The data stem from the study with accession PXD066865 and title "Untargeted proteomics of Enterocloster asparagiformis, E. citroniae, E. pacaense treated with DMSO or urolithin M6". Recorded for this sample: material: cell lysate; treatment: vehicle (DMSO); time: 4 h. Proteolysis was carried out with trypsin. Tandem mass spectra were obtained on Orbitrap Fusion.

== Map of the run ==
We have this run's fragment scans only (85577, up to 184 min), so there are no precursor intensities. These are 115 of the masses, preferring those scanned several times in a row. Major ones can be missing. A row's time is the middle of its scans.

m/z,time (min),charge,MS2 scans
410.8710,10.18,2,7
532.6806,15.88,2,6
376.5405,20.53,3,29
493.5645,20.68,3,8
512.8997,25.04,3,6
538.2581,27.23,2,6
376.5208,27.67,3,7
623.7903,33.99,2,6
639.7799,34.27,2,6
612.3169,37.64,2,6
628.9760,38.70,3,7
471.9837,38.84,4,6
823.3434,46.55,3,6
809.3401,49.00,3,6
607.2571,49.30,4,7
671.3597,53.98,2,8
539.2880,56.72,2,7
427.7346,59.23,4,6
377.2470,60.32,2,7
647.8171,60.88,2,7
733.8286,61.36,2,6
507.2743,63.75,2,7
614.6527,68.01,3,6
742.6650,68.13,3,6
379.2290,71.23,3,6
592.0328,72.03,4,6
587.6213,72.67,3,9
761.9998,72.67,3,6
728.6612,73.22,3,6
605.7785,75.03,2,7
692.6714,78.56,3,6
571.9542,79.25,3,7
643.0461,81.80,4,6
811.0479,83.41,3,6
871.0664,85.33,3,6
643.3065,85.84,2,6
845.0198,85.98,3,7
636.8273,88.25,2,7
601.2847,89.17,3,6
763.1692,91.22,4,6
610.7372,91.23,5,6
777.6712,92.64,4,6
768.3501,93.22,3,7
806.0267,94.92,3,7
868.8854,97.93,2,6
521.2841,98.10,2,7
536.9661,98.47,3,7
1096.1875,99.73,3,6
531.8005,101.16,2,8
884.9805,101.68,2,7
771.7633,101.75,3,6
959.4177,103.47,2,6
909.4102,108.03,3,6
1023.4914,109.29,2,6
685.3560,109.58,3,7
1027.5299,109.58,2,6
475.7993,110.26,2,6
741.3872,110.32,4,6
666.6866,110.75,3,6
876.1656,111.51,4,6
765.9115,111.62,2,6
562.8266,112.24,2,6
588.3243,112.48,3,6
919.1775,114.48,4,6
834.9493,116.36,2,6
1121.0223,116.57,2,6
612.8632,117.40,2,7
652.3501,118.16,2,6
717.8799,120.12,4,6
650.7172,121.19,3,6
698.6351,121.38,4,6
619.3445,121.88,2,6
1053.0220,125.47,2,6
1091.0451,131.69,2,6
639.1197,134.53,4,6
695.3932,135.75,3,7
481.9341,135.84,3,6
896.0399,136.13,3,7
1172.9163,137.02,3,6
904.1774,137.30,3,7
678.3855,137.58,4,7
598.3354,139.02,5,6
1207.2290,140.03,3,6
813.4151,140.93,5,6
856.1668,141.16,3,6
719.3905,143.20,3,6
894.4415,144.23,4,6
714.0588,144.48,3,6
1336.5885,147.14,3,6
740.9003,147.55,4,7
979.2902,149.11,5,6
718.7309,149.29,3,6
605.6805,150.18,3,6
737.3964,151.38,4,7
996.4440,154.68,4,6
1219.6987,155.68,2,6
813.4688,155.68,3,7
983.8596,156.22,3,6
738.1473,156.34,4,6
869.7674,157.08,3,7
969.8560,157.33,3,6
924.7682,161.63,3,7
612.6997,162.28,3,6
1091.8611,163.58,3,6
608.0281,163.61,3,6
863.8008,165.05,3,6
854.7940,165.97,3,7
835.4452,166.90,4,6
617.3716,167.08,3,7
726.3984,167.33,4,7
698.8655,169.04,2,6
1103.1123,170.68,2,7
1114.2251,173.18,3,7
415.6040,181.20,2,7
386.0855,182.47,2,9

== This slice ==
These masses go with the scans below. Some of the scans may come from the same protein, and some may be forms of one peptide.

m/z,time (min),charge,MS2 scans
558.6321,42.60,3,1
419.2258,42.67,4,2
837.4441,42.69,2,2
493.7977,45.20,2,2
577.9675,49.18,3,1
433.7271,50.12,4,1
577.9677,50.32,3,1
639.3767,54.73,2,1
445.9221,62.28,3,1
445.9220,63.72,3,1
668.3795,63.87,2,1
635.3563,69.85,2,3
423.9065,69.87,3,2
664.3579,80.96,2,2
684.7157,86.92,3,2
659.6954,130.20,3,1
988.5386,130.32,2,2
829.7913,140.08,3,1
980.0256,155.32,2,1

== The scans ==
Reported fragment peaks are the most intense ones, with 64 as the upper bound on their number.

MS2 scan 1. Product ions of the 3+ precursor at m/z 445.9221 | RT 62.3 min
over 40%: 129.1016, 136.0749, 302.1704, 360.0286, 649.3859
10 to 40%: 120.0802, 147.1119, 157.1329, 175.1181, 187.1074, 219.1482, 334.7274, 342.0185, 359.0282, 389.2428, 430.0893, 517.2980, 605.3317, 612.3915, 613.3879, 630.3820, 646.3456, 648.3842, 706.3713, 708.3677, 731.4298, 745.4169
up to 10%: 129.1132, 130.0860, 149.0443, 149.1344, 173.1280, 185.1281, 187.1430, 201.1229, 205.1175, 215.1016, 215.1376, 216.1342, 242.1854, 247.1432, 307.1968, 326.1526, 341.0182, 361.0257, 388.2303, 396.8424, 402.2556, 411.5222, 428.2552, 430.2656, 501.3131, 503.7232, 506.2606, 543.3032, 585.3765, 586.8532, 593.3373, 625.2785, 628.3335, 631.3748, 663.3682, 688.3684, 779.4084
Sequences that fit: {"YKVDVTLSKPK[Carboxymethyl]": "20%", "YKVDVTLSK[Carboxymethyl]PK": "10%"}
Peak assignments (first sequence):
y(1)+ 205.1175
y(2)+ 302.1704
y(3)+ 430.2656
y(4)+ 517.2980
y(5)+ 630.3820
y(6)+ 731.4298
y(10)++ 586.8532
b(4)+ 506.2606
b(5)+ 605.3317
b(6)+ 706.3713
y(1)-H2O+ 187.1074
b(6)-H2O+ 688.3684
immonium Y 136.0749

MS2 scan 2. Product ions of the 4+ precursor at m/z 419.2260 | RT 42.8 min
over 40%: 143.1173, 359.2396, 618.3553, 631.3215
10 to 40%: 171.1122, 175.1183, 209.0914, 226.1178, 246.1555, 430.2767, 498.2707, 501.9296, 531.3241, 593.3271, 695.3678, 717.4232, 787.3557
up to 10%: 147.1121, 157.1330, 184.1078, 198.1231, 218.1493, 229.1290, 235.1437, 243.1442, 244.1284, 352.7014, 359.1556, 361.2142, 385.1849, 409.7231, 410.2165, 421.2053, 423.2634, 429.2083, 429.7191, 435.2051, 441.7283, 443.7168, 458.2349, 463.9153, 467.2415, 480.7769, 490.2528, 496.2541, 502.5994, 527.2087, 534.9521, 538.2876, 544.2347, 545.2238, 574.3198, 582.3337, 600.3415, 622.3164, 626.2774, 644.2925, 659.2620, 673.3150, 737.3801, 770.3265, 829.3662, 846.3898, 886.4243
Sequences that fit: {"AVNKGEDDKVSTALAR": "99%"}
Peak assignments:
y(1)+ 175.1183
y(2)+ 246.1555
y(3)+ 359.2396
y(4)+ 430.2767
y(5)+ 531.3241
y(6)+ 618.3553
y(7)+ 717.4232
y(8)++ 423.2634
y(9)++ 480.7769
y(10)++ 538.2876
y(12)++ 631.3215
y(13)++ 695.3678
y(13)+++ 463.9153
y(14)+++ 501.9296
y(15)+++ 534.9521
b(2)+ 171.1122
b(8)+ 829.3662
y(2)-NH3+ 229.1290
y(6)-H2O+ 600.3415
y(12)-H2O++ 622.3164
b(4)-H2O++ 198.1231
a(2)+ 143.1173
internal NK 243.1442
internal DK 244.1284
internal DDK 359.1556
internal NKGE 429.2083

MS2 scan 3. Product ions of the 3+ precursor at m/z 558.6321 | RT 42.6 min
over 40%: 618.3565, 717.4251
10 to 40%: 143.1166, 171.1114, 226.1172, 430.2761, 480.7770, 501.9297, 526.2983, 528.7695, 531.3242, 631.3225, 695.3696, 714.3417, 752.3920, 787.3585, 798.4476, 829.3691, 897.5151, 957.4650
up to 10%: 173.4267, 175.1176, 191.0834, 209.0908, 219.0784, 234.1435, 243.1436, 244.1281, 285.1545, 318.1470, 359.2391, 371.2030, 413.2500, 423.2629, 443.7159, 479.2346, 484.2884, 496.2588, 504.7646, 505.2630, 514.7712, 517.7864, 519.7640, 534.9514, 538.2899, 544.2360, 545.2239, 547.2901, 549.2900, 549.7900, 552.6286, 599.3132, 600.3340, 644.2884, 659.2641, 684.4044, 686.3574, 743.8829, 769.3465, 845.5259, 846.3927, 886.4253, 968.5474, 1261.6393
Same neutral mass as scan 2, at another charge and at about the same time. Recurring here: that scan's y(7)+, y(8)++, y(9)++, y(10)++, y(12)++, y(13)++, y(14)+++ and y(15)+++.
Sequences that fit: {"AVNKGEDDKVSTALAR": "99%"}
Peak assignments:
y(1)+ 175.1176
y(3)+ 359.2391
y(4)+ 430.2761
y(5)+ 531.3242
y(6)+ 618.3565
y(7)+ 717.4251
y(8)+ 845.5259
y(8)++ 423.2629
y(9)++ 480.7770
y(10)++ 538.2899
y(12)+ 1261.6393
y(12)++ 631.3225
y(13)++ 695.3696
y(14)++ 752.3920
y(14)+++ 501.9297
y(15)+++ 534.9514
b(2)+ 171.1114
b(3)+ 285.1545
b(4)+ 413.2500
b(6)+ 599.3132
b(7)+ 714.3417
b(8)+ 829.3691
b(9)+ 957.4650
b(9)++ 479.2346
b(10)++ 528.7695
y(13)-H2O++ 686.3574
y(14)-NH3++ 743.8829
b(10)-H2O++ 519.7640
a(2)+ 143.1166
parent-H2O+++ 552.6286
internal NK 243.1436
internal DK 244.1281
Probable second peptide in the scan: M[Oxidation]AVNSIIHSK (2+), giving b(2)+ 219.0784, y(2)+ 234.1435, b(3)+ 318.1470, y(3)+ 371.2030, y(4)+ 484.2884, y(6)+ 684.4044, y(7)+ 798.4476, y(8)+ 897.5151, y(9)+ 968.5474

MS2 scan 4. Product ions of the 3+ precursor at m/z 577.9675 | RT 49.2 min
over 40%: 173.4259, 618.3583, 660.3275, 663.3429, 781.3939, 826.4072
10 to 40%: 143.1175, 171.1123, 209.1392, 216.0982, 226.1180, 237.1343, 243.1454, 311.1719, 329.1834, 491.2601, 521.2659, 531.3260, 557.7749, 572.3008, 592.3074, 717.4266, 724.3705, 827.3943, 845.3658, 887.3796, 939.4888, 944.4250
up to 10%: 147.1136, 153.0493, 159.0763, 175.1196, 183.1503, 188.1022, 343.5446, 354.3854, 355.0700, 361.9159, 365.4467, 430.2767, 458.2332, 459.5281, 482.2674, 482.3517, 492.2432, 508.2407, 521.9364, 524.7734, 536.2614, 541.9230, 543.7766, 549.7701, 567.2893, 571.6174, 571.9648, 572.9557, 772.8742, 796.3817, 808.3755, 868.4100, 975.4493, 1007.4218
Sequences that fit: {"AVNKGEDDK[Carboxymethyl]VSTALAR": "35%", "AVNK[Carboxymethyl]GEDDKVSTALAR": "5%"}
Peak assignments (first sequence):
y(1)+ 175.1196
y(4)+ 430.2767
y(5)+ 531.3260
y(6)+ 618.3583
y(7)+ 717.4266
y(10)++ 567.2893
y(12)++ 660.3275
y(13)++ 724.3705
y(14)++ 781.3939
y(14)+++ 521.2659
b(2)+ 171.1123
b(9)++ 508.2407
b(10)++ 557.7749
y(14)-NH3++ 772.8742
a(2)+ 143.1175
parent-H2O+++ 571.9648
parent-NH3+++ 572.3008

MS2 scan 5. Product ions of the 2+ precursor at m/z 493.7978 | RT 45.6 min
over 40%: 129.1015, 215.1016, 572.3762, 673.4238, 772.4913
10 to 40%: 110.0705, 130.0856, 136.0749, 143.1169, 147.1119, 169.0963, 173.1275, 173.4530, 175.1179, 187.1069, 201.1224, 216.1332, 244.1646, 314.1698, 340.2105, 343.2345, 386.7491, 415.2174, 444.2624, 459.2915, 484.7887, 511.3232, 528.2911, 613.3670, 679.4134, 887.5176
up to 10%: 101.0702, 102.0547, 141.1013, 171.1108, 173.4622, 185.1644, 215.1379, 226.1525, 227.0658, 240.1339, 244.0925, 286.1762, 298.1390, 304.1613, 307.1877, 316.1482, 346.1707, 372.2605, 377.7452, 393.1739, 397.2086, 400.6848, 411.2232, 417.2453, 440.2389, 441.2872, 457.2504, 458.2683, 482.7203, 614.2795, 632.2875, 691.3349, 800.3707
Sequences that fit: {"VDVTLSKPK": "99%"}
Peak assignments:
y(1)+ 147.1119
y(2)+ 244.1646
y(3)+ 372.2605
y(4)+ 459.2915
y(5)+ 572.3762
y(6)+ 673.4238
y(7)+ 772.4913
y(7)++ 386.7491
y(8)+ 887.5176
y(8)++ 444.2624
b(2)+ 215.1016
b(3)+ 314.1698
b(4)+ 415.2174
y(1)-H2O+ 129.1015
y(1)-NH3+ 130.0856
y(2)-H2O+ 226.1525
y(7)-H2O++ 377.7452
b(4)-H2O+ 397.2086
a(2)+ 187.1069
a(3)+ 286.1762
parent-H2O++ 484.7887
internal VT-CO 173.1275
internal VT 201.1224
internal TL 215.1379
internal SK 216.1332
internal DVT-H2O 298.1390
internal DVT 316.1482

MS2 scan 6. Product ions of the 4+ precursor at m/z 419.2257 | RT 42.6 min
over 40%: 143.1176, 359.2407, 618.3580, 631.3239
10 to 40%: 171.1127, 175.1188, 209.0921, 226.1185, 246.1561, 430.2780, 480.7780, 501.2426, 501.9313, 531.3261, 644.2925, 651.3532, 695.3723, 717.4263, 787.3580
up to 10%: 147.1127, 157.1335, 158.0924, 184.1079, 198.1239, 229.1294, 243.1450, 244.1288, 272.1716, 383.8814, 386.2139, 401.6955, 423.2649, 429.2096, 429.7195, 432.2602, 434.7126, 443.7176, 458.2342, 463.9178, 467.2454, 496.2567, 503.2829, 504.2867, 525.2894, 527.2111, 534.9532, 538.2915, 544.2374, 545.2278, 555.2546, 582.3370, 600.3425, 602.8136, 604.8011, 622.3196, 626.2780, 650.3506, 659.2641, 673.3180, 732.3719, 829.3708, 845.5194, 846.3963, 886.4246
Same neutral mass as scan 3, at another charge and at about the same time. Recurring here: that scan's y(8)+, y(8)++, y(9)++, y(10)++, y(12)++, y(13)++, y(14)+++ and y(15)+++.
Sequences that fit: {"AVNKGEDDKVSTALAR": "99%"}
Peak assignments:
y(1)+ 175.1188
y(2)+ 246.1561
y(3)+ 359.2407
y(4)+ 430.2780
y(5)+ 531.3261
y(6)+ 618.3580
y(7)+ 717.4263
y(8)+ 845.5194
y(8)++ 423.2649
y(9)++ 480.7780
y(10)++ 538.2915
y(11)++ 602.8136
y(12)++ 631.3239
y(13)++ 695.3723
y(13)+++ 463.9178
y(14)+++ 501.9313
y(15)+++ 534.9532
b(2)+ 171.1127
b(8)+ 829.3708
y(1)-NH3+ 158.0924
y(2)-NH3+ 229.1294
y(6)-H2O+ 600.3425
y(12)-H2O++ 622.3196
b(4)-H2O++ 198.1239
a(2)+ 143.1176
internal NK 243.1450
internal DK 244.1288
internal NKGE 429.2096

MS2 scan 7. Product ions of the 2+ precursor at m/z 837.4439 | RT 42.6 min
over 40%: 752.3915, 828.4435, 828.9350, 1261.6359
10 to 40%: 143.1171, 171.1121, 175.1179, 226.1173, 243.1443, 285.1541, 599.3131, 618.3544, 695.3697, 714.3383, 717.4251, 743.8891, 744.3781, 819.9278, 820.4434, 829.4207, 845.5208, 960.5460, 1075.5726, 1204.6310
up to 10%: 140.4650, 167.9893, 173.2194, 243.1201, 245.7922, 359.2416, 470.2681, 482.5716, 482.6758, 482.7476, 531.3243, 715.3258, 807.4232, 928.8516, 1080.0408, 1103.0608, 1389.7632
Same neutral mass as scan 6, at another charge and at about the same time. Shared peaks include scan 6's b(2)+, y(1)+, y(3)+, y(5)+, y(6)+, y(7)+, y(8)+ and y(13)++.
Sequences that fit: {"AVNKGEDDKVSTALAR": "99%"}
Peak assignments:
y(1)+ 175.1179
y(3)+ 359.2416
y(5)+ 531.3243
y(6)+ 618.3544
y(7)+ 717.4251
y(8)+ 845.5208
y(9)+ 960.5460
y(10)+ 1075.5726
y(12)+ 1261.6359
y(13)++ 695.3697
y(14)++ 752.3915
b(2)+ 171.1121
b(3)+ 285.1541
b(5)+ 470.2681
b(6)+ 599.3131
b(7)+ 714.3383
a(2)+ 143.1171
parent-H2O++ 828.4435
parent-NH3++ 828.9350
internal NK 243.1443

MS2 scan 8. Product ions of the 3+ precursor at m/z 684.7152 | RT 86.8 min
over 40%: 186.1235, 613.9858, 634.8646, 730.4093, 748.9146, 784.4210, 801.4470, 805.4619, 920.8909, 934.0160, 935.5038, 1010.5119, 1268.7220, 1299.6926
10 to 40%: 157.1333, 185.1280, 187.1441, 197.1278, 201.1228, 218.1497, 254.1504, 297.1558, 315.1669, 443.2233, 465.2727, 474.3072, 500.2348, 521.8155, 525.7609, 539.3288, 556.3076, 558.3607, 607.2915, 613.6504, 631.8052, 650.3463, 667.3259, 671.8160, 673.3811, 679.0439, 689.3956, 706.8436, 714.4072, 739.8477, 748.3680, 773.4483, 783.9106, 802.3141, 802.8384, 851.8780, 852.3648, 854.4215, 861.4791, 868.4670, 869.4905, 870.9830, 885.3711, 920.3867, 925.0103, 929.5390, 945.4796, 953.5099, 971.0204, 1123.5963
Sequences that fit: {"GKEQIEVPELKAGDIGAVAK": "99%"}
Peak assignments:
y(2)+ 218.1497
y(6)+ 558.3607
y(7)+ 673.3811
y(8)+ 730.4093
y(9)+ 801.4470
y(10)+ 929.5390
y(10)++ 465.2727
y(11)++ 521.8155
y(13)+ 1268.7220
y(13)++ 634.8646
y(15)++ 748.9146
y(16)++ 805.4619
y(17)++ 869.4905
y(18)++ 934.0160
b(2)+ 186.1235
b(3)+ 315.1669
b(4)+ 443.2233
b(5)+ 556.3076
b(7)+ 784.4210
b(9)+ 1010.5119
b(10)+ 1123.5963
b(17)++ 868.4670
b(19)++ 953.5099
y(2)-NH3+ 201.1228
y(18)-H2O++ 925.0103
b(3)-H2O+ 297.1558
parent-NH3+++ 679.0439
internal VP 197.1278
internal EQIE 500.2348

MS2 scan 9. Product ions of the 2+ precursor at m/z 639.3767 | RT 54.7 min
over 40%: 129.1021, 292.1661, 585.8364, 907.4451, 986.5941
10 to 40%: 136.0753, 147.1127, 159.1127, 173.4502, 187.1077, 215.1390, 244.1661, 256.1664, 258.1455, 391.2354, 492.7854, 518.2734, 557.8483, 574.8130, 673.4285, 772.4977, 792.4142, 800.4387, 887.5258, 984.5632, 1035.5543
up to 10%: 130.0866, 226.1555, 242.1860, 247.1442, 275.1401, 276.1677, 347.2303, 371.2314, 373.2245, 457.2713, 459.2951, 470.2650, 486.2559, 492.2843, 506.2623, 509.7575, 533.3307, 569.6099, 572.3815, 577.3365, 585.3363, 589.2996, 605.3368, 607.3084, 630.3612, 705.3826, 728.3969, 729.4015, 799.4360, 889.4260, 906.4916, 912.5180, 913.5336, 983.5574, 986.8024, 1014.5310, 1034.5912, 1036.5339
Compared with scan 5, the neutral mass is about 291.16 Da heavier. The peaks in common include that scan's y(1)+, y(2)+, y(4)+, y(5)+, y(6)+, y(7)+ and y(8)+. Shifted by that mass: that scan's b(2)+ to 506.2623 (b(4)+ here), b(3)+ to 605.3368 (b(5)+ here).
Sequences that fit: {"YKVDVTLSKPK": "99%"}
Peak assignments:
y(1)+ 147.1127
y(2)+ 244.1661
y(4)+ 459.2951
y(5)+ 572.3815
y(6)+ 673.4285
y(7)+ 772.4977
y(8)+ 887.5258
y(9)+ 986.5941
y(10)++ 557.8483
b(2)+ 292.1661
b(3)+ 391.2354
b(4)+ 506.2623
b(5)+ 605.3368
b(8)+ 906.4916
b(9)+ 1034.5912
y(1)-H2O+ 129.1021
y(1)-NH3+ 130.0866
y(2)-H2O+ 226.1555
b(2)-NH3+ 275.1401
b(3)-H2O+ 373.2245
a(5)+ 577.3365
immonium Y 136.0753

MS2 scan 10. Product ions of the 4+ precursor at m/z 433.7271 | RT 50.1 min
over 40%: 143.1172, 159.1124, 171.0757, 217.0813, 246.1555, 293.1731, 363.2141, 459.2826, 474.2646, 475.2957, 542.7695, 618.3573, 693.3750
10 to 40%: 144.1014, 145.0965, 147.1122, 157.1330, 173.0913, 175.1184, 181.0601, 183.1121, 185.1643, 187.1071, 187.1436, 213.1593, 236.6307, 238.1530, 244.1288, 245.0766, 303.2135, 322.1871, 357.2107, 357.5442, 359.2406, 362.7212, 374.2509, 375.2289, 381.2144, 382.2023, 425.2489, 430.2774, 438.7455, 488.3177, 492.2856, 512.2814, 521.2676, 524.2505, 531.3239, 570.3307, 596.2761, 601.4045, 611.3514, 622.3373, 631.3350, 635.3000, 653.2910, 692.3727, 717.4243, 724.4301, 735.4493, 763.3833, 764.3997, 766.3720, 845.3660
Sequences that fit: {"AVNKGEDDK[Carboxymethyl]VSTALAR": "40%", "AVNK[Carboxymethyl]GEDDKVSTALAR": "30%"}
Peak assignments (first sequence):
y(1)+ 175.1184
y(2)+ 246.1555
y(3)+ 359.2406
y(4)+ 430.2774
y(5)+ 531.3239
y(6)+ 618.3573
y(7)+ 717.4243
y(14)+++ 521.2676
a(2)+ 143.1172

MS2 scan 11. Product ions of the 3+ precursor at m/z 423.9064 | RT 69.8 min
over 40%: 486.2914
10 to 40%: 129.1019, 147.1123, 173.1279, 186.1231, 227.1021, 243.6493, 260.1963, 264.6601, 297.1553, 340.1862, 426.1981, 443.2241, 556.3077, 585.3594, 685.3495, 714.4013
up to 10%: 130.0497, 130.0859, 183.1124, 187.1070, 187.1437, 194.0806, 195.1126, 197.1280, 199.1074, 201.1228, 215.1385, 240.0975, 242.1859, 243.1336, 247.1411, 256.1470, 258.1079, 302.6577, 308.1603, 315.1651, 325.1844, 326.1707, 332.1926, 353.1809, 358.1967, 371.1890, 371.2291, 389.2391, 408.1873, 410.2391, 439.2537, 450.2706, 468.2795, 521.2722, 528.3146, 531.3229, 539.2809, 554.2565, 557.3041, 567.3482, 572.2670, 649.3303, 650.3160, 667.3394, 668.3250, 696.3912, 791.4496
Against scan 8, the neutral mass is about 782.43 Da lighter. Shared peaks include that scan's b(2)+, b(3)+, b(4)+ and b(5)+. Shifted by that mass, divided by the ion's charge: that scan's y(10)+ to 147.1123 (y(1)+ here), y(13)+ to 486.2914 (y(4)+ here), y(13)++ to 243.6493 (y(4)++ here).
Sequences that fit: {"GKEQIEVPELK": "99%"}
Peak assignments:
y(1)+ 147.1123
y(2)+ 260.1963
y(3)+ 389.2391
y(4)+ 486.2914
y(4)++ 243.6493
y(5)+ 585.3594
y(6)+ 714.4013
b(2)+ 186.1231
b(3)+ 315.1651
b(4)+ 443.2241
b(5)+ 556.3077
b(6)+ 685.3495
y(1)-H2O+ 129.1019
y(1)-NH3+ 130.0859
y(2)-H2O+ 242.1859
y(3)-H2O+ 371.2291
y(4)-H2O+ 468.2795
y(5)-H2O+ 567.3482
y(6)-H2O+ 696.3912
b(3)-H2O+ 297.1553
b(4)-NH3+ 426.1981
b(5)-NH3+ 539.2809
b(6)-H2O+ 667.3394
b(6)-NH3+ 668.3250
a(5)+ 528.3146
internal VP 197.1280
internal PE-CO 199.1074
internal IE-CO 215.1385
internal PE 227.1021
internal EQ-H2O 240.0975
internal IE 243.1336
internal EQ 258.1079
internal EVP-H2O 308.1603
internal EVP 326.1707
internal PEL 340.1862
internal EQI-H2O 353.1809
internal EQI 371.1890
internal IEVP 439.2537

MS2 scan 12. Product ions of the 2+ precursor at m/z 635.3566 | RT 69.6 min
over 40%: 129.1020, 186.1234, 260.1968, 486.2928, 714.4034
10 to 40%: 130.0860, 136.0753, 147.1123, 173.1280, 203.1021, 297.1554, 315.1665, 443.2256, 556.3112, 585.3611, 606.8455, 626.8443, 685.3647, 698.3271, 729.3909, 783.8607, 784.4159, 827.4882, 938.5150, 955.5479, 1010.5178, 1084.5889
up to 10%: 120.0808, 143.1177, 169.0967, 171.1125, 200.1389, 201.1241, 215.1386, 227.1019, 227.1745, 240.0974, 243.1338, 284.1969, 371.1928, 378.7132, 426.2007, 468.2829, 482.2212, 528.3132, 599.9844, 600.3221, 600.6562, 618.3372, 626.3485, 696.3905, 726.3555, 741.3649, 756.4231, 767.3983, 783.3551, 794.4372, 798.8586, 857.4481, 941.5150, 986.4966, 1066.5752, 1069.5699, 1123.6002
Same neutral mass as scan 11, at another charge and at about the same time. Shared peaks include that scan's b(3)+, b(4)+, b(5)+, y(1)+, y(2)+, y(4)+, y(5)+ and y(6)+.
Sequences that fit: {"GKEQIEVPELK": "99%"}
Peak assignments:
y(1)+ 147.1123
y(2)+ 260.1968
y(4)+ 486.2928
y(5)+ 585.3611
y(6)+ 714.4034
y(7)+ 827.4882
y(8)+ 955.5479
y(9)+ 1084.5889
y(10)++ 606.8455
b(2)+ 186.1234
b(3)+ 315.1665
b(4)+ 443.2256
b(5)+ 556.3112
b(7)+ 784.4159
b(9)+ 1010.5178
b(10)+ 1123.6002
y(1)-H2O+ 129.1020
y(1)-NH3+ 130.0860
y(4)-H2O+ 468.2829
y(6)-H2O+ 696.3905
y(8)-NH3+ 938.5150
y(9)-H2O+ 1066.5752
b(2)-NH3+ 169.0967
b(3)-H2O+ 297.1554
b(4)-NH3+ 426.2007
b(7)-NH3+ 767.3983
a(5)+ 528.3132
a(7)+ 756.4231
parent-H2O++ 626.3485
parent-NH3++ 626.8443
internal IE-CO 215.1386
internal PE 227.1019
internal IE 243.1338
internal EQI 371.1928

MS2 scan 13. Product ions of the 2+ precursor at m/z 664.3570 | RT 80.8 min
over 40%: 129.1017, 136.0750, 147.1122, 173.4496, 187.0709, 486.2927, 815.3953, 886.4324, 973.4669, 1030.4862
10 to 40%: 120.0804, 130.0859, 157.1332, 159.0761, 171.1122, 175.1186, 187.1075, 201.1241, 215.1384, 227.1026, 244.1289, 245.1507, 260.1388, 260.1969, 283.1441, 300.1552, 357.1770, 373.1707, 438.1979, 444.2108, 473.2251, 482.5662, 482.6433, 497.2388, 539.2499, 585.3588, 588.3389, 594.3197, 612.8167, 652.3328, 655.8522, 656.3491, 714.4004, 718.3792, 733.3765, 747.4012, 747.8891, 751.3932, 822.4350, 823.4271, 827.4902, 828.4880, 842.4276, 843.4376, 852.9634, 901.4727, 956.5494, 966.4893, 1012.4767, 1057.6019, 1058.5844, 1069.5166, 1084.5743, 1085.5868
Relative to scan 12, this peptide measures about 58.00 Da heavier. Recurring here: scan 12's y(1)+, y(2)+, y(4)+, y(5)+, y(6)+, y(7)+ and y(9)+. Shifted by that mass: that scan's b(2)+ to 244.1289, b(3)+ to 373.1707, b(7)+ to 842.4276.
Sequences that fit: {"GK[Carboxymethyl]EQIEVPELK": "75%"}
Peak assignments:
y(1)+ 147.1122
y(2)+ 260.1969
y(4)+ 486.2927
y(5)+ 585.3588
y(6)+ 714.4004
y(7)+ 827.4902
y(9)+ 1084.5743
b(2)+ 244.1289
b(3)+ 373.1707
b(7)+ 842.4276
y(1)-H2O+ 129.1017
y(1)-NH3+ 130.0859
b(2)-NH3+ 227.1026
parent-NH3++ 655.8522

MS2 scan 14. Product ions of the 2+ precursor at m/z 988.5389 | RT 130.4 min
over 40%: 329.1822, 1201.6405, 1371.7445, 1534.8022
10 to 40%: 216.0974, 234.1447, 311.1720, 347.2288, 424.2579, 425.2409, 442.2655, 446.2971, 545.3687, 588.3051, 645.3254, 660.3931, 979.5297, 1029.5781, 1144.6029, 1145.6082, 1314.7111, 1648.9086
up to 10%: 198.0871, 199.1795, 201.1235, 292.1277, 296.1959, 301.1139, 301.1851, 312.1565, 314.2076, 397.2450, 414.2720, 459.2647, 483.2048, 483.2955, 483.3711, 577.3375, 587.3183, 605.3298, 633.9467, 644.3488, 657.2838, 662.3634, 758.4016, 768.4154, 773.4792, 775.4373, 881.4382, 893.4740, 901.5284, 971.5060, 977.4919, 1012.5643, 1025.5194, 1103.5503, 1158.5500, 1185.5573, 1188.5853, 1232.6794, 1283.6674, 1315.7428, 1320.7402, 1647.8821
Sequences that fit: {"QSLLYGIGDQQLDVVLSK": "99%"}
Peak assignments:
y(2)+ 234.1447
y(3)+ 347.2288
y(4)+ 446.2971
y(5)+ 545.3687
y(6)+ 660.3931
y(7)+ 773.4792
y(8)+ 901.5284
y(9)+ 1029.5781
y(10)+ 1144.6029
y(11)+ 1201.6405
y(12)+ 1314.7111
y(13)+ 1371.7445
y(14)+ 1534.8022
y(15)+ 1647.8821
b(2)+ 216.0974
b(3)+ 329.1822
b(4)+ 442.2655
b(5)+ 605.3298
b(7)+ 775.4373
y(9)-NH3+ 1012.5643
b(2)-H2O+ 198.0871
b(3)-H2O+ 311.1720
b(3)-NH3+ 312.1565
b(4)-H2O+ 424.2579
b(4)-NH3+ 425.2409
b(5)-H2O+ 587.3183
b(5)-NH3+ 588.3051
b(6)-H2O+ 644.3488
b(6)-NH3+ 645.3254
b(7)-NH3+ 758.4016
a(3)+ 301.1851
a(4)+ 414.2720
a(5)+ 577.3375
parent-H2O++ 979.5297
internal SL 201.1235
internal SLL-H2O 296.1959
internal GDQ 301.1139
internal SLL 314.2076
y(10)+ isotope 1145.6082

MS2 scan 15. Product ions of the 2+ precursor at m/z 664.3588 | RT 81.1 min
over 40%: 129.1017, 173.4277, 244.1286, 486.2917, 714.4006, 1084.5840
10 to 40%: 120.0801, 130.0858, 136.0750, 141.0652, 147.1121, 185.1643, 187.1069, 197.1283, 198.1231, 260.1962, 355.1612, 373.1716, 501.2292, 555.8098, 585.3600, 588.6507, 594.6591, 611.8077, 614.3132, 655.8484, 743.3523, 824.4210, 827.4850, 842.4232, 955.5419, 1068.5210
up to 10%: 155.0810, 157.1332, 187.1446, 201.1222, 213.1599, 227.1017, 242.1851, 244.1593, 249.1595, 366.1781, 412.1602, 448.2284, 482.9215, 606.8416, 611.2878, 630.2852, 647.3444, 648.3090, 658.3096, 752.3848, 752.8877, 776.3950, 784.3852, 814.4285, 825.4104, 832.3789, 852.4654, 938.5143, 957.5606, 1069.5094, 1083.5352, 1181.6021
Compared with scan 12, the neutral mass is about 58.00 Da heavier. Shared peaks include that scan's y(1)+, y(2)+, y(4)+, y(5)+, y(6)+, y(7)+, y(8)+ and y(9)+. Moved by the same mass: scan 12's b(2)+ to 244.1286, b(3)+ to 373.1716, b(4)+ to 501.2292, b(5)+ to 614.3132, b(7)+ to 842.4232.
Sequences that fit: {"GK[Carboxymethyl]EQIEVPELK": "70%"}
Peak assignments:
y(1)+ 147.1121
y(2)+ 260.1962
y(4)+ 486.2917
y(5)+ 585.3600
y(6)+ 714.4006
y(7)+ 827.4850
y(8)+ 955.5419
y(9)+ 1084.5840
b(2)+ 244.1286
b(3)+ 373.1716
b(4)+ 501.2292
b(5)+ 614.3132
b(6)+ 743.3523
b(7)+ 842.4232
b(9)+ 1068.5210
b(10)+ 1181.6021
y(1)-H2O+ 129.1017
y(1)-NH3+ 130.0858
y(2)-H2O+ 242.1851
y(8)-NH3+ 938.5143
b(2)-NH3+ 227.1017
b(3)-H2O+ 355.1612
b(7)-H2O+ 824.4210
a(7)+ 814.4285
parent-NH3++ 655.8484
internal VP 197.1283

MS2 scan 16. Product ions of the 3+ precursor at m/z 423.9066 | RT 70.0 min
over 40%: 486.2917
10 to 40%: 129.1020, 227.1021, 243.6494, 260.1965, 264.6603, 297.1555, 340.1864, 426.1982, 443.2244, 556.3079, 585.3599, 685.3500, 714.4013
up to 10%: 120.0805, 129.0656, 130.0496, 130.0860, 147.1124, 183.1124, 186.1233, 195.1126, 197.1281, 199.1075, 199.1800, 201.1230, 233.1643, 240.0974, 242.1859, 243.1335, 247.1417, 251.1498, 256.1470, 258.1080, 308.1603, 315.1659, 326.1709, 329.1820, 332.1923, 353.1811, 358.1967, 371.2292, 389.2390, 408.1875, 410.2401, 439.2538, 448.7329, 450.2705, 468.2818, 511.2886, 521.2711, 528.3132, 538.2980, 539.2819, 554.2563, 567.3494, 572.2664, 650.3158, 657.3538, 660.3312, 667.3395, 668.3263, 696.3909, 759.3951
Same precursor as scan 11 and at about the same time. Recurring here: scan 11's b(6)+, y(1)+, y(2)+, y(3)+, y(4)+, y(4)++, y(5)+ and y(6)+.
Sequences that fit: {"GKEQIEVPELK": "99%"}
Peak assignments:
y(1)+ 147.1124
y(2)+ 260.1965
y(3)+ 389.2390
y(4)+ 486.2917
y(4)++ 243.6494
y(5)+ 585.3599
y(6)+ 714.4013
b(2)+ 186.1233
b(3)+ 315.1659
b(4)+ 443.2244
b(5)+ 556.3079
b(6)+ 685.3500
y(1)-H2O+ 129.1020
y(1)-NH3+ 130.0860
y(2)-H2O+ 242.1859
y(3)-H2O+ 371.2292
y(4)-H2O+ 468.2818
y(5)-H2O+ 567.3494
y(6)-H2O+ 696.3909
b(3)-H2O+ 297.1555
b(4)-NH3+ 426.1982
b(5)-H2O+ 538.2980
b(5)-NH3+ 539.2819
b(6)-H2O+ 667.3395
b(6)-NH3+ 668.3263
a(5)+ 528.3132
a(6)+ 657.3538
internal VP 197.1281
internal PE-CO 199.1075
internal PE 227.1021
internal EQ-H2O 240.0974
internal IE 243.1335
internal EQ 258.1080
internal EVP-H2O 308.1603
internal EVP 326.1709
internal PEL 340.1864
internal IEVP 439.2538

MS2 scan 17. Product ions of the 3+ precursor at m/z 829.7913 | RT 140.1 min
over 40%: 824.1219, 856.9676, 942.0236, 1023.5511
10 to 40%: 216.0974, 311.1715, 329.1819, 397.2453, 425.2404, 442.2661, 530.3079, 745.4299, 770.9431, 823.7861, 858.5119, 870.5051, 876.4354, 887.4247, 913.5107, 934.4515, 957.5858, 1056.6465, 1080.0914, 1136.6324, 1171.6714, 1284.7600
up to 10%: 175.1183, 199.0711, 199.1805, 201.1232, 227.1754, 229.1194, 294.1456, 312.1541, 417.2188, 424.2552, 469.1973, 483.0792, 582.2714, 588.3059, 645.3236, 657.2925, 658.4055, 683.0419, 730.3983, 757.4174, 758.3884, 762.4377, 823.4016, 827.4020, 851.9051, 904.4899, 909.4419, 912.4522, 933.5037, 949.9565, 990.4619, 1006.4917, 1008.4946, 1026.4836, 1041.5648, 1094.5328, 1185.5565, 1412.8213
Against scan 14, this peptide measures about 511.29 Da heavier. Recurring here: that scan's b(2)+, b(3)+ and b(4)+. Moved by the same mass: that scan's y(2)+ to 745.4299 (y(6)+ here), y(3)+ to 858.5119 (y(7)+ here), y(4)+ to 957.5858 (y(8)+ here), y(5)+ to 1056.6465 (y(9)+ here), y(6)+ to 1171.6714 (y(10)+ here).
Sequences that fit: {"QSLLYGIGDQQLDVVLSKLQNR": "99%"}
Peak assignments:
y(1)+ 175.1183
y(3)+ 417.2188
y(4)+ 530.3079
y(5)+ 658.4055
y(6)+ 745.4299
y(7)+ 858.5119
y(8)+ 957.5858
y(9)+ 1056.6465
y(10)+ 1171.6714
y(11)+ 1284.7600
y(12)+ 1412.8213
y(13)++ 770.9431
y(15)++ 856.9676
y(16)++ 913.5107
y(17)++ 942.0236
y(18)++ 1023.5511
y(19)++ 1080.0914
y(20)++ 1136.6324
b(2)+ 216.0974
b(3)+ 329.1819
b(4)+ 442.2661
y(13)-NH3++ 762.4377
y(17)-NH3++ 933.5037
b(2)-NH3+ 199.0711
b(3)-H2O+ 311.1715
b(3)-NH3+ 312.1541
b(4)-H2O+ 424.2552
b(4)-NH3+ 425.2404
b(5)-NH3+ 588.3059
b(6)-NH3+ 645.3236
b(7)-H2O+ 757.4174
parent-H2O+++ 823.7861
parent-NH3+++ 824.1219
internal LL-CO 199.1805
internal SL 201.1232
internal LL 227.1754
internal LD 229.1194

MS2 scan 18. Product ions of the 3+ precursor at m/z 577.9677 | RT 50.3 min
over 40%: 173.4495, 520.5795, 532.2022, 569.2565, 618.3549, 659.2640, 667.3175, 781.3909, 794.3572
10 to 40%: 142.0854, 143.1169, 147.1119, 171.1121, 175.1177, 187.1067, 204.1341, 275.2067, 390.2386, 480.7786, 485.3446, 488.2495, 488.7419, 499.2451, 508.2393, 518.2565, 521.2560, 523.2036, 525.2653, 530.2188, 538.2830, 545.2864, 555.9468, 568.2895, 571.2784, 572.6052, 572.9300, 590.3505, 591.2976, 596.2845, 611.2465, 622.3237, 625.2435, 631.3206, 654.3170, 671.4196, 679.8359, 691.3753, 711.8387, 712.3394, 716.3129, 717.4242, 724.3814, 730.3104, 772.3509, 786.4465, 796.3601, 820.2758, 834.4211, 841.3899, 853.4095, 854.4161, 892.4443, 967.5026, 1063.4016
Relative to scan 2, the neutral mass is about 58.01 Da heavier. Recurring here: that scan's b(2)+, y(1)+, y(6)+, y(7)+, y(9)++, y(10)++ and y(12)++. Moved by the same mass, divided by the ion's charge: scan 2's y(13)++ to 724.3814.
Sequences that fit: {"AVNK[Carboxymethyl]GEDDKVSTALAR": "75%"}
Peak assignments:
y(1)+ 175.1177
y(6)+ 618.3549
y(7)+ 717.4242
y(9)++ 480.7786
y(10)++ 538.2830
y(12)++ 631.3206
y(13)++ 724.3814
y(14)++ 781.3909
b(2)+ 171.1121
b(7)+ 772.3509
b(9)++ 508.2393
y(12)-H2O++ 622.3237
a(2)+ 143.1169

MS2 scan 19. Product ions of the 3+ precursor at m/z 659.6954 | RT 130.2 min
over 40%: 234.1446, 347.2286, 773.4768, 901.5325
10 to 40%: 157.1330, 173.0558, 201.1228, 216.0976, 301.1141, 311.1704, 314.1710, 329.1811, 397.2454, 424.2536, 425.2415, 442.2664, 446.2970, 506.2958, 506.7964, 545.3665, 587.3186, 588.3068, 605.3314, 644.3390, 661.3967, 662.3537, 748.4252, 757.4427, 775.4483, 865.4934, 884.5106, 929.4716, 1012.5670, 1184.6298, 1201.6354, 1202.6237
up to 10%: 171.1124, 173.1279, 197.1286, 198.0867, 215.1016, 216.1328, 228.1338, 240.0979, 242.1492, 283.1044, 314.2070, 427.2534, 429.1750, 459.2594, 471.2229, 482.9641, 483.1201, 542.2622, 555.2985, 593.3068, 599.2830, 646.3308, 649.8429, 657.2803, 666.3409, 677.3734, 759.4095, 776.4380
Sequences that fit: {"QSLLYGIGDQQLDVVLSK at M+1": "99%"}
Peak assignments:
y(2)+ 234.1446
y(3)+ 347.2286
y(4)+ 446.2970
y(5)+ 545.3665
y(7)+ 773.4768
y(8)+ 901.5325
y(11)+ 1201.6354
b(2)+ 216.0976
b(3)+ 329.1811
b(4)+ 442.2664
b(5)+ 605.3314
b(6)+ 662.3537
y(2)-H2O+ 216.1328
y(8)-NH3+ 884.5106
y(9)-NH3+ 1012.5670
y(9)-H2O++ 506.2958
y(11)-NH3+ 1184.6298
y(13)-H2O++ 677.3734
b(2)-H2O+ 198.0867
b(3)-H2O+ 311.1704
b(4)-H2O+ 424.2536
b(4)-NH3+ 425.2415
b(5)-H2O+ 587.3186
b(5)-NH3+ 588.3068
b(6)-H2O+ 644.3390
b(9)-H2O+ 929.4716
internal GI 171.1124
internal GD 173.0558
internal SL-CO 173.1279
internal SL 201.1228
internal DV 215.1016
internal GIG 228.1338
internal QL 242.1492
internal GDQ 301.1141
internal DVV 314.1710
internal SLL 314.2070
internal LDVV 427.2534
internal GDQQ 429.1750
y(9)-H2O++ isotope 506.7964

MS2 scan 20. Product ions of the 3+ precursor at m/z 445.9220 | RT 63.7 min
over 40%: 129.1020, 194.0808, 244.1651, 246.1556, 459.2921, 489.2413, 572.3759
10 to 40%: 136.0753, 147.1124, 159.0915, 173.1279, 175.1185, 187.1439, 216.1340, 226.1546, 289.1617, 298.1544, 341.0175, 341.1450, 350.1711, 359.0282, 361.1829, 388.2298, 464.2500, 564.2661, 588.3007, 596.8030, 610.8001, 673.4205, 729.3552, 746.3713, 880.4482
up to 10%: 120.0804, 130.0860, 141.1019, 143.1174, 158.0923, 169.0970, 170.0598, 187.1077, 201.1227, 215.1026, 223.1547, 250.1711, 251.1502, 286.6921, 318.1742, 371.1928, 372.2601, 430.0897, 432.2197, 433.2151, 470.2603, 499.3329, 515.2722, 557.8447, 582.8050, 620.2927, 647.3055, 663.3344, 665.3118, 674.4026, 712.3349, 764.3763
Relative to scan 9, this peptide measures about 58.01 Da heavier. Shared peaks include scan 9's y(1)+, y(2)+, y(4)+, y(5)+ and y(6)+. Shifted by that mass: scan 9's b(2)+ to 350.1711, b(4)+ to 564.2661, b(5)+ to 663.3344.
Sequences that fit: {"YK[Carboxymethyl]VDVTLSKPK": "65%"}
Peak assignments:
y(1)+ 147.1124
y(2)+ 244.1651
y(3)+ 372.2601
y(4)+ 459.2921
y(5)+ 572.3759
y(5)++ 286.6921
y(6)+ 673.4205
b(2)+ 350.1711
b(4)+ 564.2661
b(5)+ 663.3344
b(6)+ 764.3763
y(1)-H2O+ 129.1020
y(1)-NH3+ 130.0860
y(2)-H2O+ 226.1546
b(6)-H2O+ 746.3713
immonium Y 136.0753

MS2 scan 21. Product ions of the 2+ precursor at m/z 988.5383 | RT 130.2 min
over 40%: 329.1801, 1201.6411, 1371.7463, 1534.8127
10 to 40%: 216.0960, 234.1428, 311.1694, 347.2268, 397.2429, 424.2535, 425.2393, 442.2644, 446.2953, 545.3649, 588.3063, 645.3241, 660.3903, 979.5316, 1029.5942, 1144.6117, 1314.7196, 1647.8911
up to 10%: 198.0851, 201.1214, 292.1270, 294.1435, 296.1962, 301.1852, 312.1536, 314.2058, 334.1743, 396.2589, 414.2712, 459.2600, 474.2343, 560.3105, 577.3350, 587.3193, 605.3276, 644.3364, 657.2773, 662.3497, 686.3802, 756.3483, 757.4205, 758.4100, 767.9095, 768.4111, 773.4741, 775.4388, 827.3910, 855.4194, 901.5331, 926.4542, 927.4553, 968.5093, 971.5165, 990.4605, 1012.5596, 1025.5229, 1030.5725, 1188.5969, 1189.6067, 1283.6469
The same precursor as scan 14 and at about the same time. The peaks in common include that scan's y(8)+, y(9)+, y(10)+, y(11)+, y(12)+, y(13)+, y(14)+ and y(15)+.
Sequences that fit: {"QSLLYGIGDQQLDVVLSK": "99%"}
Peak assignments:
y(2)+ 234.1428
y(3)+ 347.2268
y(4)+ 446.2953
y(5)+ 545.3649
y(6)+ 660.3903
y(7)+ 773.4741
y(8)+ 901.5331
y(9)+ 1029.5942
y(10)+ 1144.6117
y(11)+ 1201.6411
y(12)+ 1314.7196
y(13)+ 1371.7463
y(13)++ 686.3802
y(14)+ 1534.8127
y(14)++ 767.9095
y(15)+ 1647.8911
b(2)+ 216.0960
b(3)+ 329.1801
b(4)+ 442.2644
b(5)+ 605.3276
b(6)+ 662.3497
b(7)+ 775.4388
y(9)-NH3+ 1012.5596
b(2)-H2O+ 198.0851
b(3)-H2O+ 311.1694
b(3)-NH3+ 312.1536
b(4)-H2O+ 424.2535
b(4)-NH3+ 425.2393
b(5)-H2O+ 587.3193
b(5)-NH3+ 588.3063
b(6)-H2O+ 644.3364
b(6)-NH3+ 645.3241
b(7)-H2O+ 757.4205
b(7)-NH3+ 758.4100
a(3)+ 301.1852
a(4)+ 414.2712
a(5)+ 577.3350
parent-H2O++ 979.5316
internal SL 201.1214
internal SLL-H2O 296.1962
internal SLL 314.2058
internal LYG 334.1743
y(14)++ isotope 768.4111

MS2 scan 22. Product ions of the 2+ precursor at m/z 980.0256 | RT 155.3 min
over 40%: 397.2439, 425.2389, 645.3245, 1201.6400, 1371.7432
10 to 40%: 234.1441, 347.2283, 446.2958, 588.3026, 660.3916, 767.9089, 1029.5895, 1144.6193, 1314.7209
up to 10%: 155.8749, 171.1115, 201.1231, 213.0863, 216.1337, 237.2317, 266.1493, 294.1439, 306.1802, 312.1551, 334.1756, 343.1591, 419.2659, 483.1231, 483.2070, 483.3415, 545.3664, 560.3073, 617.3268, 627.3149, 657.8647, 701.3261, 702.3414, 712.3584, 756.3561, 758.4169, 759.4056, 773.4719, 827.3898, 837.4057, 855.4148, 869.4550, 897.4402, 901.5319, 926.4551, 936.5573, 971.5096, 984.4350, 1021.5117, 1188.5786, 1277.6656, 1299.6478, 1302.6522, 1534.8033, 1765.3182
Relative to scan 21, this peptide measures about 17.03 Da lighter. Shared peaks include that scan's y(8)+, y(9)+, y(10)+, y(11)+, y(12)+, y(13)+, y(14)+ and y(14)++. Moved by the same mass: that scan's b(3)+ to 312.1551, b(4)+ to 425.2389, b(5)+ to 588.3026, b(6)+ to 645.3245.
Sequences that fit: {"[Gln->pyro-Glu]-QSLLYGIGDQQLDVVLSK": "99%"}
Peak assignments:
y(2)+ 234.1441
y(3)+ 347.2283
y(4)+ 446.2958
y(5)+ 545.3664
y(6)+ 660.3916
y(7)+ 773.4719
y(8)+ 901.5319
y(9)+ 1029.5895
y(10)+ 1144.6193
y(11)+ 1201.6400
y(12)+ 1314.7209
y(12)++ 657.8647
y(13)+ 1371.7432
y(14)+ 1534.8033
y(14)++ 767.9089
b(3)+ 312.1551
b(4)+ 425.2389
b(5)+ 588.3026
b(6)+ 645.3245
b(12)+ 1299.6478
y(2)-H2O+ 216.1337
b(3)-H2O+ 294.1439
b(6)-H2O+ 627.3149
a(4)+ 397.2439
a(5)+ 560.3073
a(6)+ 617.3268
parent-NH3++ 971.5096
internal GI 171.1115
internal SL 201.1231
internal LYG 334.1756
internal GIGD 343.1591

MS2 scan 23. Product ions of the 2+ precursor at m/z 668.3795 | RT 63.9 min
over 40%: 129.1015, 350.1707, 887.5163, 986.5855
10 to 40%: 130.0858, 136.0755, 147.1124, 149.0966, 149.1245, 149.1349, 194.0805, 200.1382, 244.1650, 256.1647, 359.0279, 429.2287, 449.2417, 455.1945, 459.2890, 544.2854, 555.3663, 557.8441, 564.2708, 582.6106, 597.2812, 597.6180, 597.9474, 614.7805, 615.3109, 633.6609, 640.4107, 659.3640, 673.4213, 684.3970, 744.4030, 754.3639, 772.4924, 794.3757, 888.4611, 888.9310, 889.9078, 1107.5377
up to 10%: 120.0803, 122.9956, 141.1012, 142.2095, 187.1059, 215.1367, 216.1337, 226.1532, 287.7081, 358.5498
Relative to scan 9, this peptide measures about 58.01 Da heavier. The peaks in common include scan 9's y(1)+, y(2)+, y(4)+, y(6)+, y(7)+, y(8)+ and y(9)+. Shifted by that mass: scan 9's b(2)+ to 350.1707, b(3)+ to 449.2417, b(4)+ to 564.2708.
Sequences that fit: {"YK[Carboxymethyl]VDVTLSKPK": "60%"}
Peak assignments:
y(1)+ 147.1124
y(2)+ 244.1650
y(4)+ 459.2890
y(6)+ 673.4213
y(7)+ 772.4924
y(8)+ 887.5163
y(9)+ 986.5855
b(2)+ 350.1707
b(3)+ 449.2417
b(4)+ 564.2708
y(1)-H2O+ 129.1015
y(1)-NH3+ 130.0858
y(2)-H2O+ 226.1532
immonium Y 136.0755

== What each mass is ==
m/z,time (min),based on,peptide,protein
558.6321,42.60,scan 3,AVNKGEDDKVSTALAR,Putative translation elongation factor G (C0D8T3)
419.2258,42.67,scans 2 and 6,AVNKGEDDKVSTALAR,Putative translation elongation factor G (C0D8T3)
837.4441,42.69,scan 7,AVNKGEDDKVSTALAR,Putative translation elongation factor G (C0D8T3)
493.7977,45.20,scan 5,VDVTLSKPK,Putative translation elongation factor G (C0D8T3)
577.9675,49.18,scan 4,AVNKGEDDK[Carboxymethyl]VSTALAR (only a guess),"Putative translation elongation factor G (C0D8T3), if the peptide is right"
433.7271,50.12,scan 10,AVNKGEDDK[Carboxymethyl]VSTALAR (only a guess),"Putative translation elongation factor G (C0D8T3), if the peptide is right"
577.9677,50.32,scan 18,AVNK[Carboxymethyl]GEDDKVSTALAR (uncertain),"Putative translation elongation factor G (C0D8T3), if the peptide is right"
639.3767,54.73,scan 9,YKVDVTLSKPK,Putative translation elongation factor G (C0D8T3)
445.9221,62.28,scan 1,YKVDVTLSKPK[Carboxymethyl] (only a guess),"Putative translation elongation factor G (C0D8T3), if the peptide is right"
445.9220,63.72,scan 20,YK[Carboxymethyl]VDVTLSKPK (uncertain),"Putative translation elongation factor G (C0D8T3), if the peptide is right"
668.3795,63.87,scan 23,YK[Carboxymethyl]VDVTLSKPK (uncertain),"Putative translation elongation factor G (C0D8T3), if the peptide is right"
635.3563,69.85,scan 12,GKEQIEVPELK,Putative translation elongation factor G (C0D8T3)
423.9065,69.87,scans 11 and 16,GKEQIEVPELK,Putative translation elongation factor G (C0D8T3)
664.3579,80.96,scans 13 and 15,GK[Carboxymethyl]EQIEVPELK (uncertain),"Putative translation elongation factor G (C0D8T3), if the peptide is right"
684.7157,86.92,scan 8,GKEQIEVPELKAGDIGAVAK,Putative translation elongation factor G (C0D8T3)
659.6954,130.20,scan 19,QSLLYGIGDQQLDVVLSK at M+1,Putative translation elongation factor G (C0D8T3)
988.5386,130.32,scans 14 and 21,QSLLYGIGDQQLDVVLSK,Putative translation elongation factor G (C0D8T3)
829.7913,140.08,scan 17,QSLLYGIGDQQLDVVLSKLQNR,Putative translation elongation factor G (C0D8T3)
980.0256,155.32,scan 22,[Gln->pyro-Glu]-QSLLYGIGDQQLDVVLSK,Putative translation elongation factor G (C0D8T3)

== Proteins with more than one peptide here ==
- Scans 2, 3, 5, 6, 7, 8, 9, 11, 12, 14, 16, 17, 19, 21 and 22: 7 peptides of Putative translation elongation factor G (CLOSTASPAR_05682, C0D8T3, [Clostridium] asparagiforme). These scans cover residues 359-378, 413-428 and 446-478 of its 698 residues. Scans 1, 4, 10, 13, 15, 18, 20 and 23 may belong here too.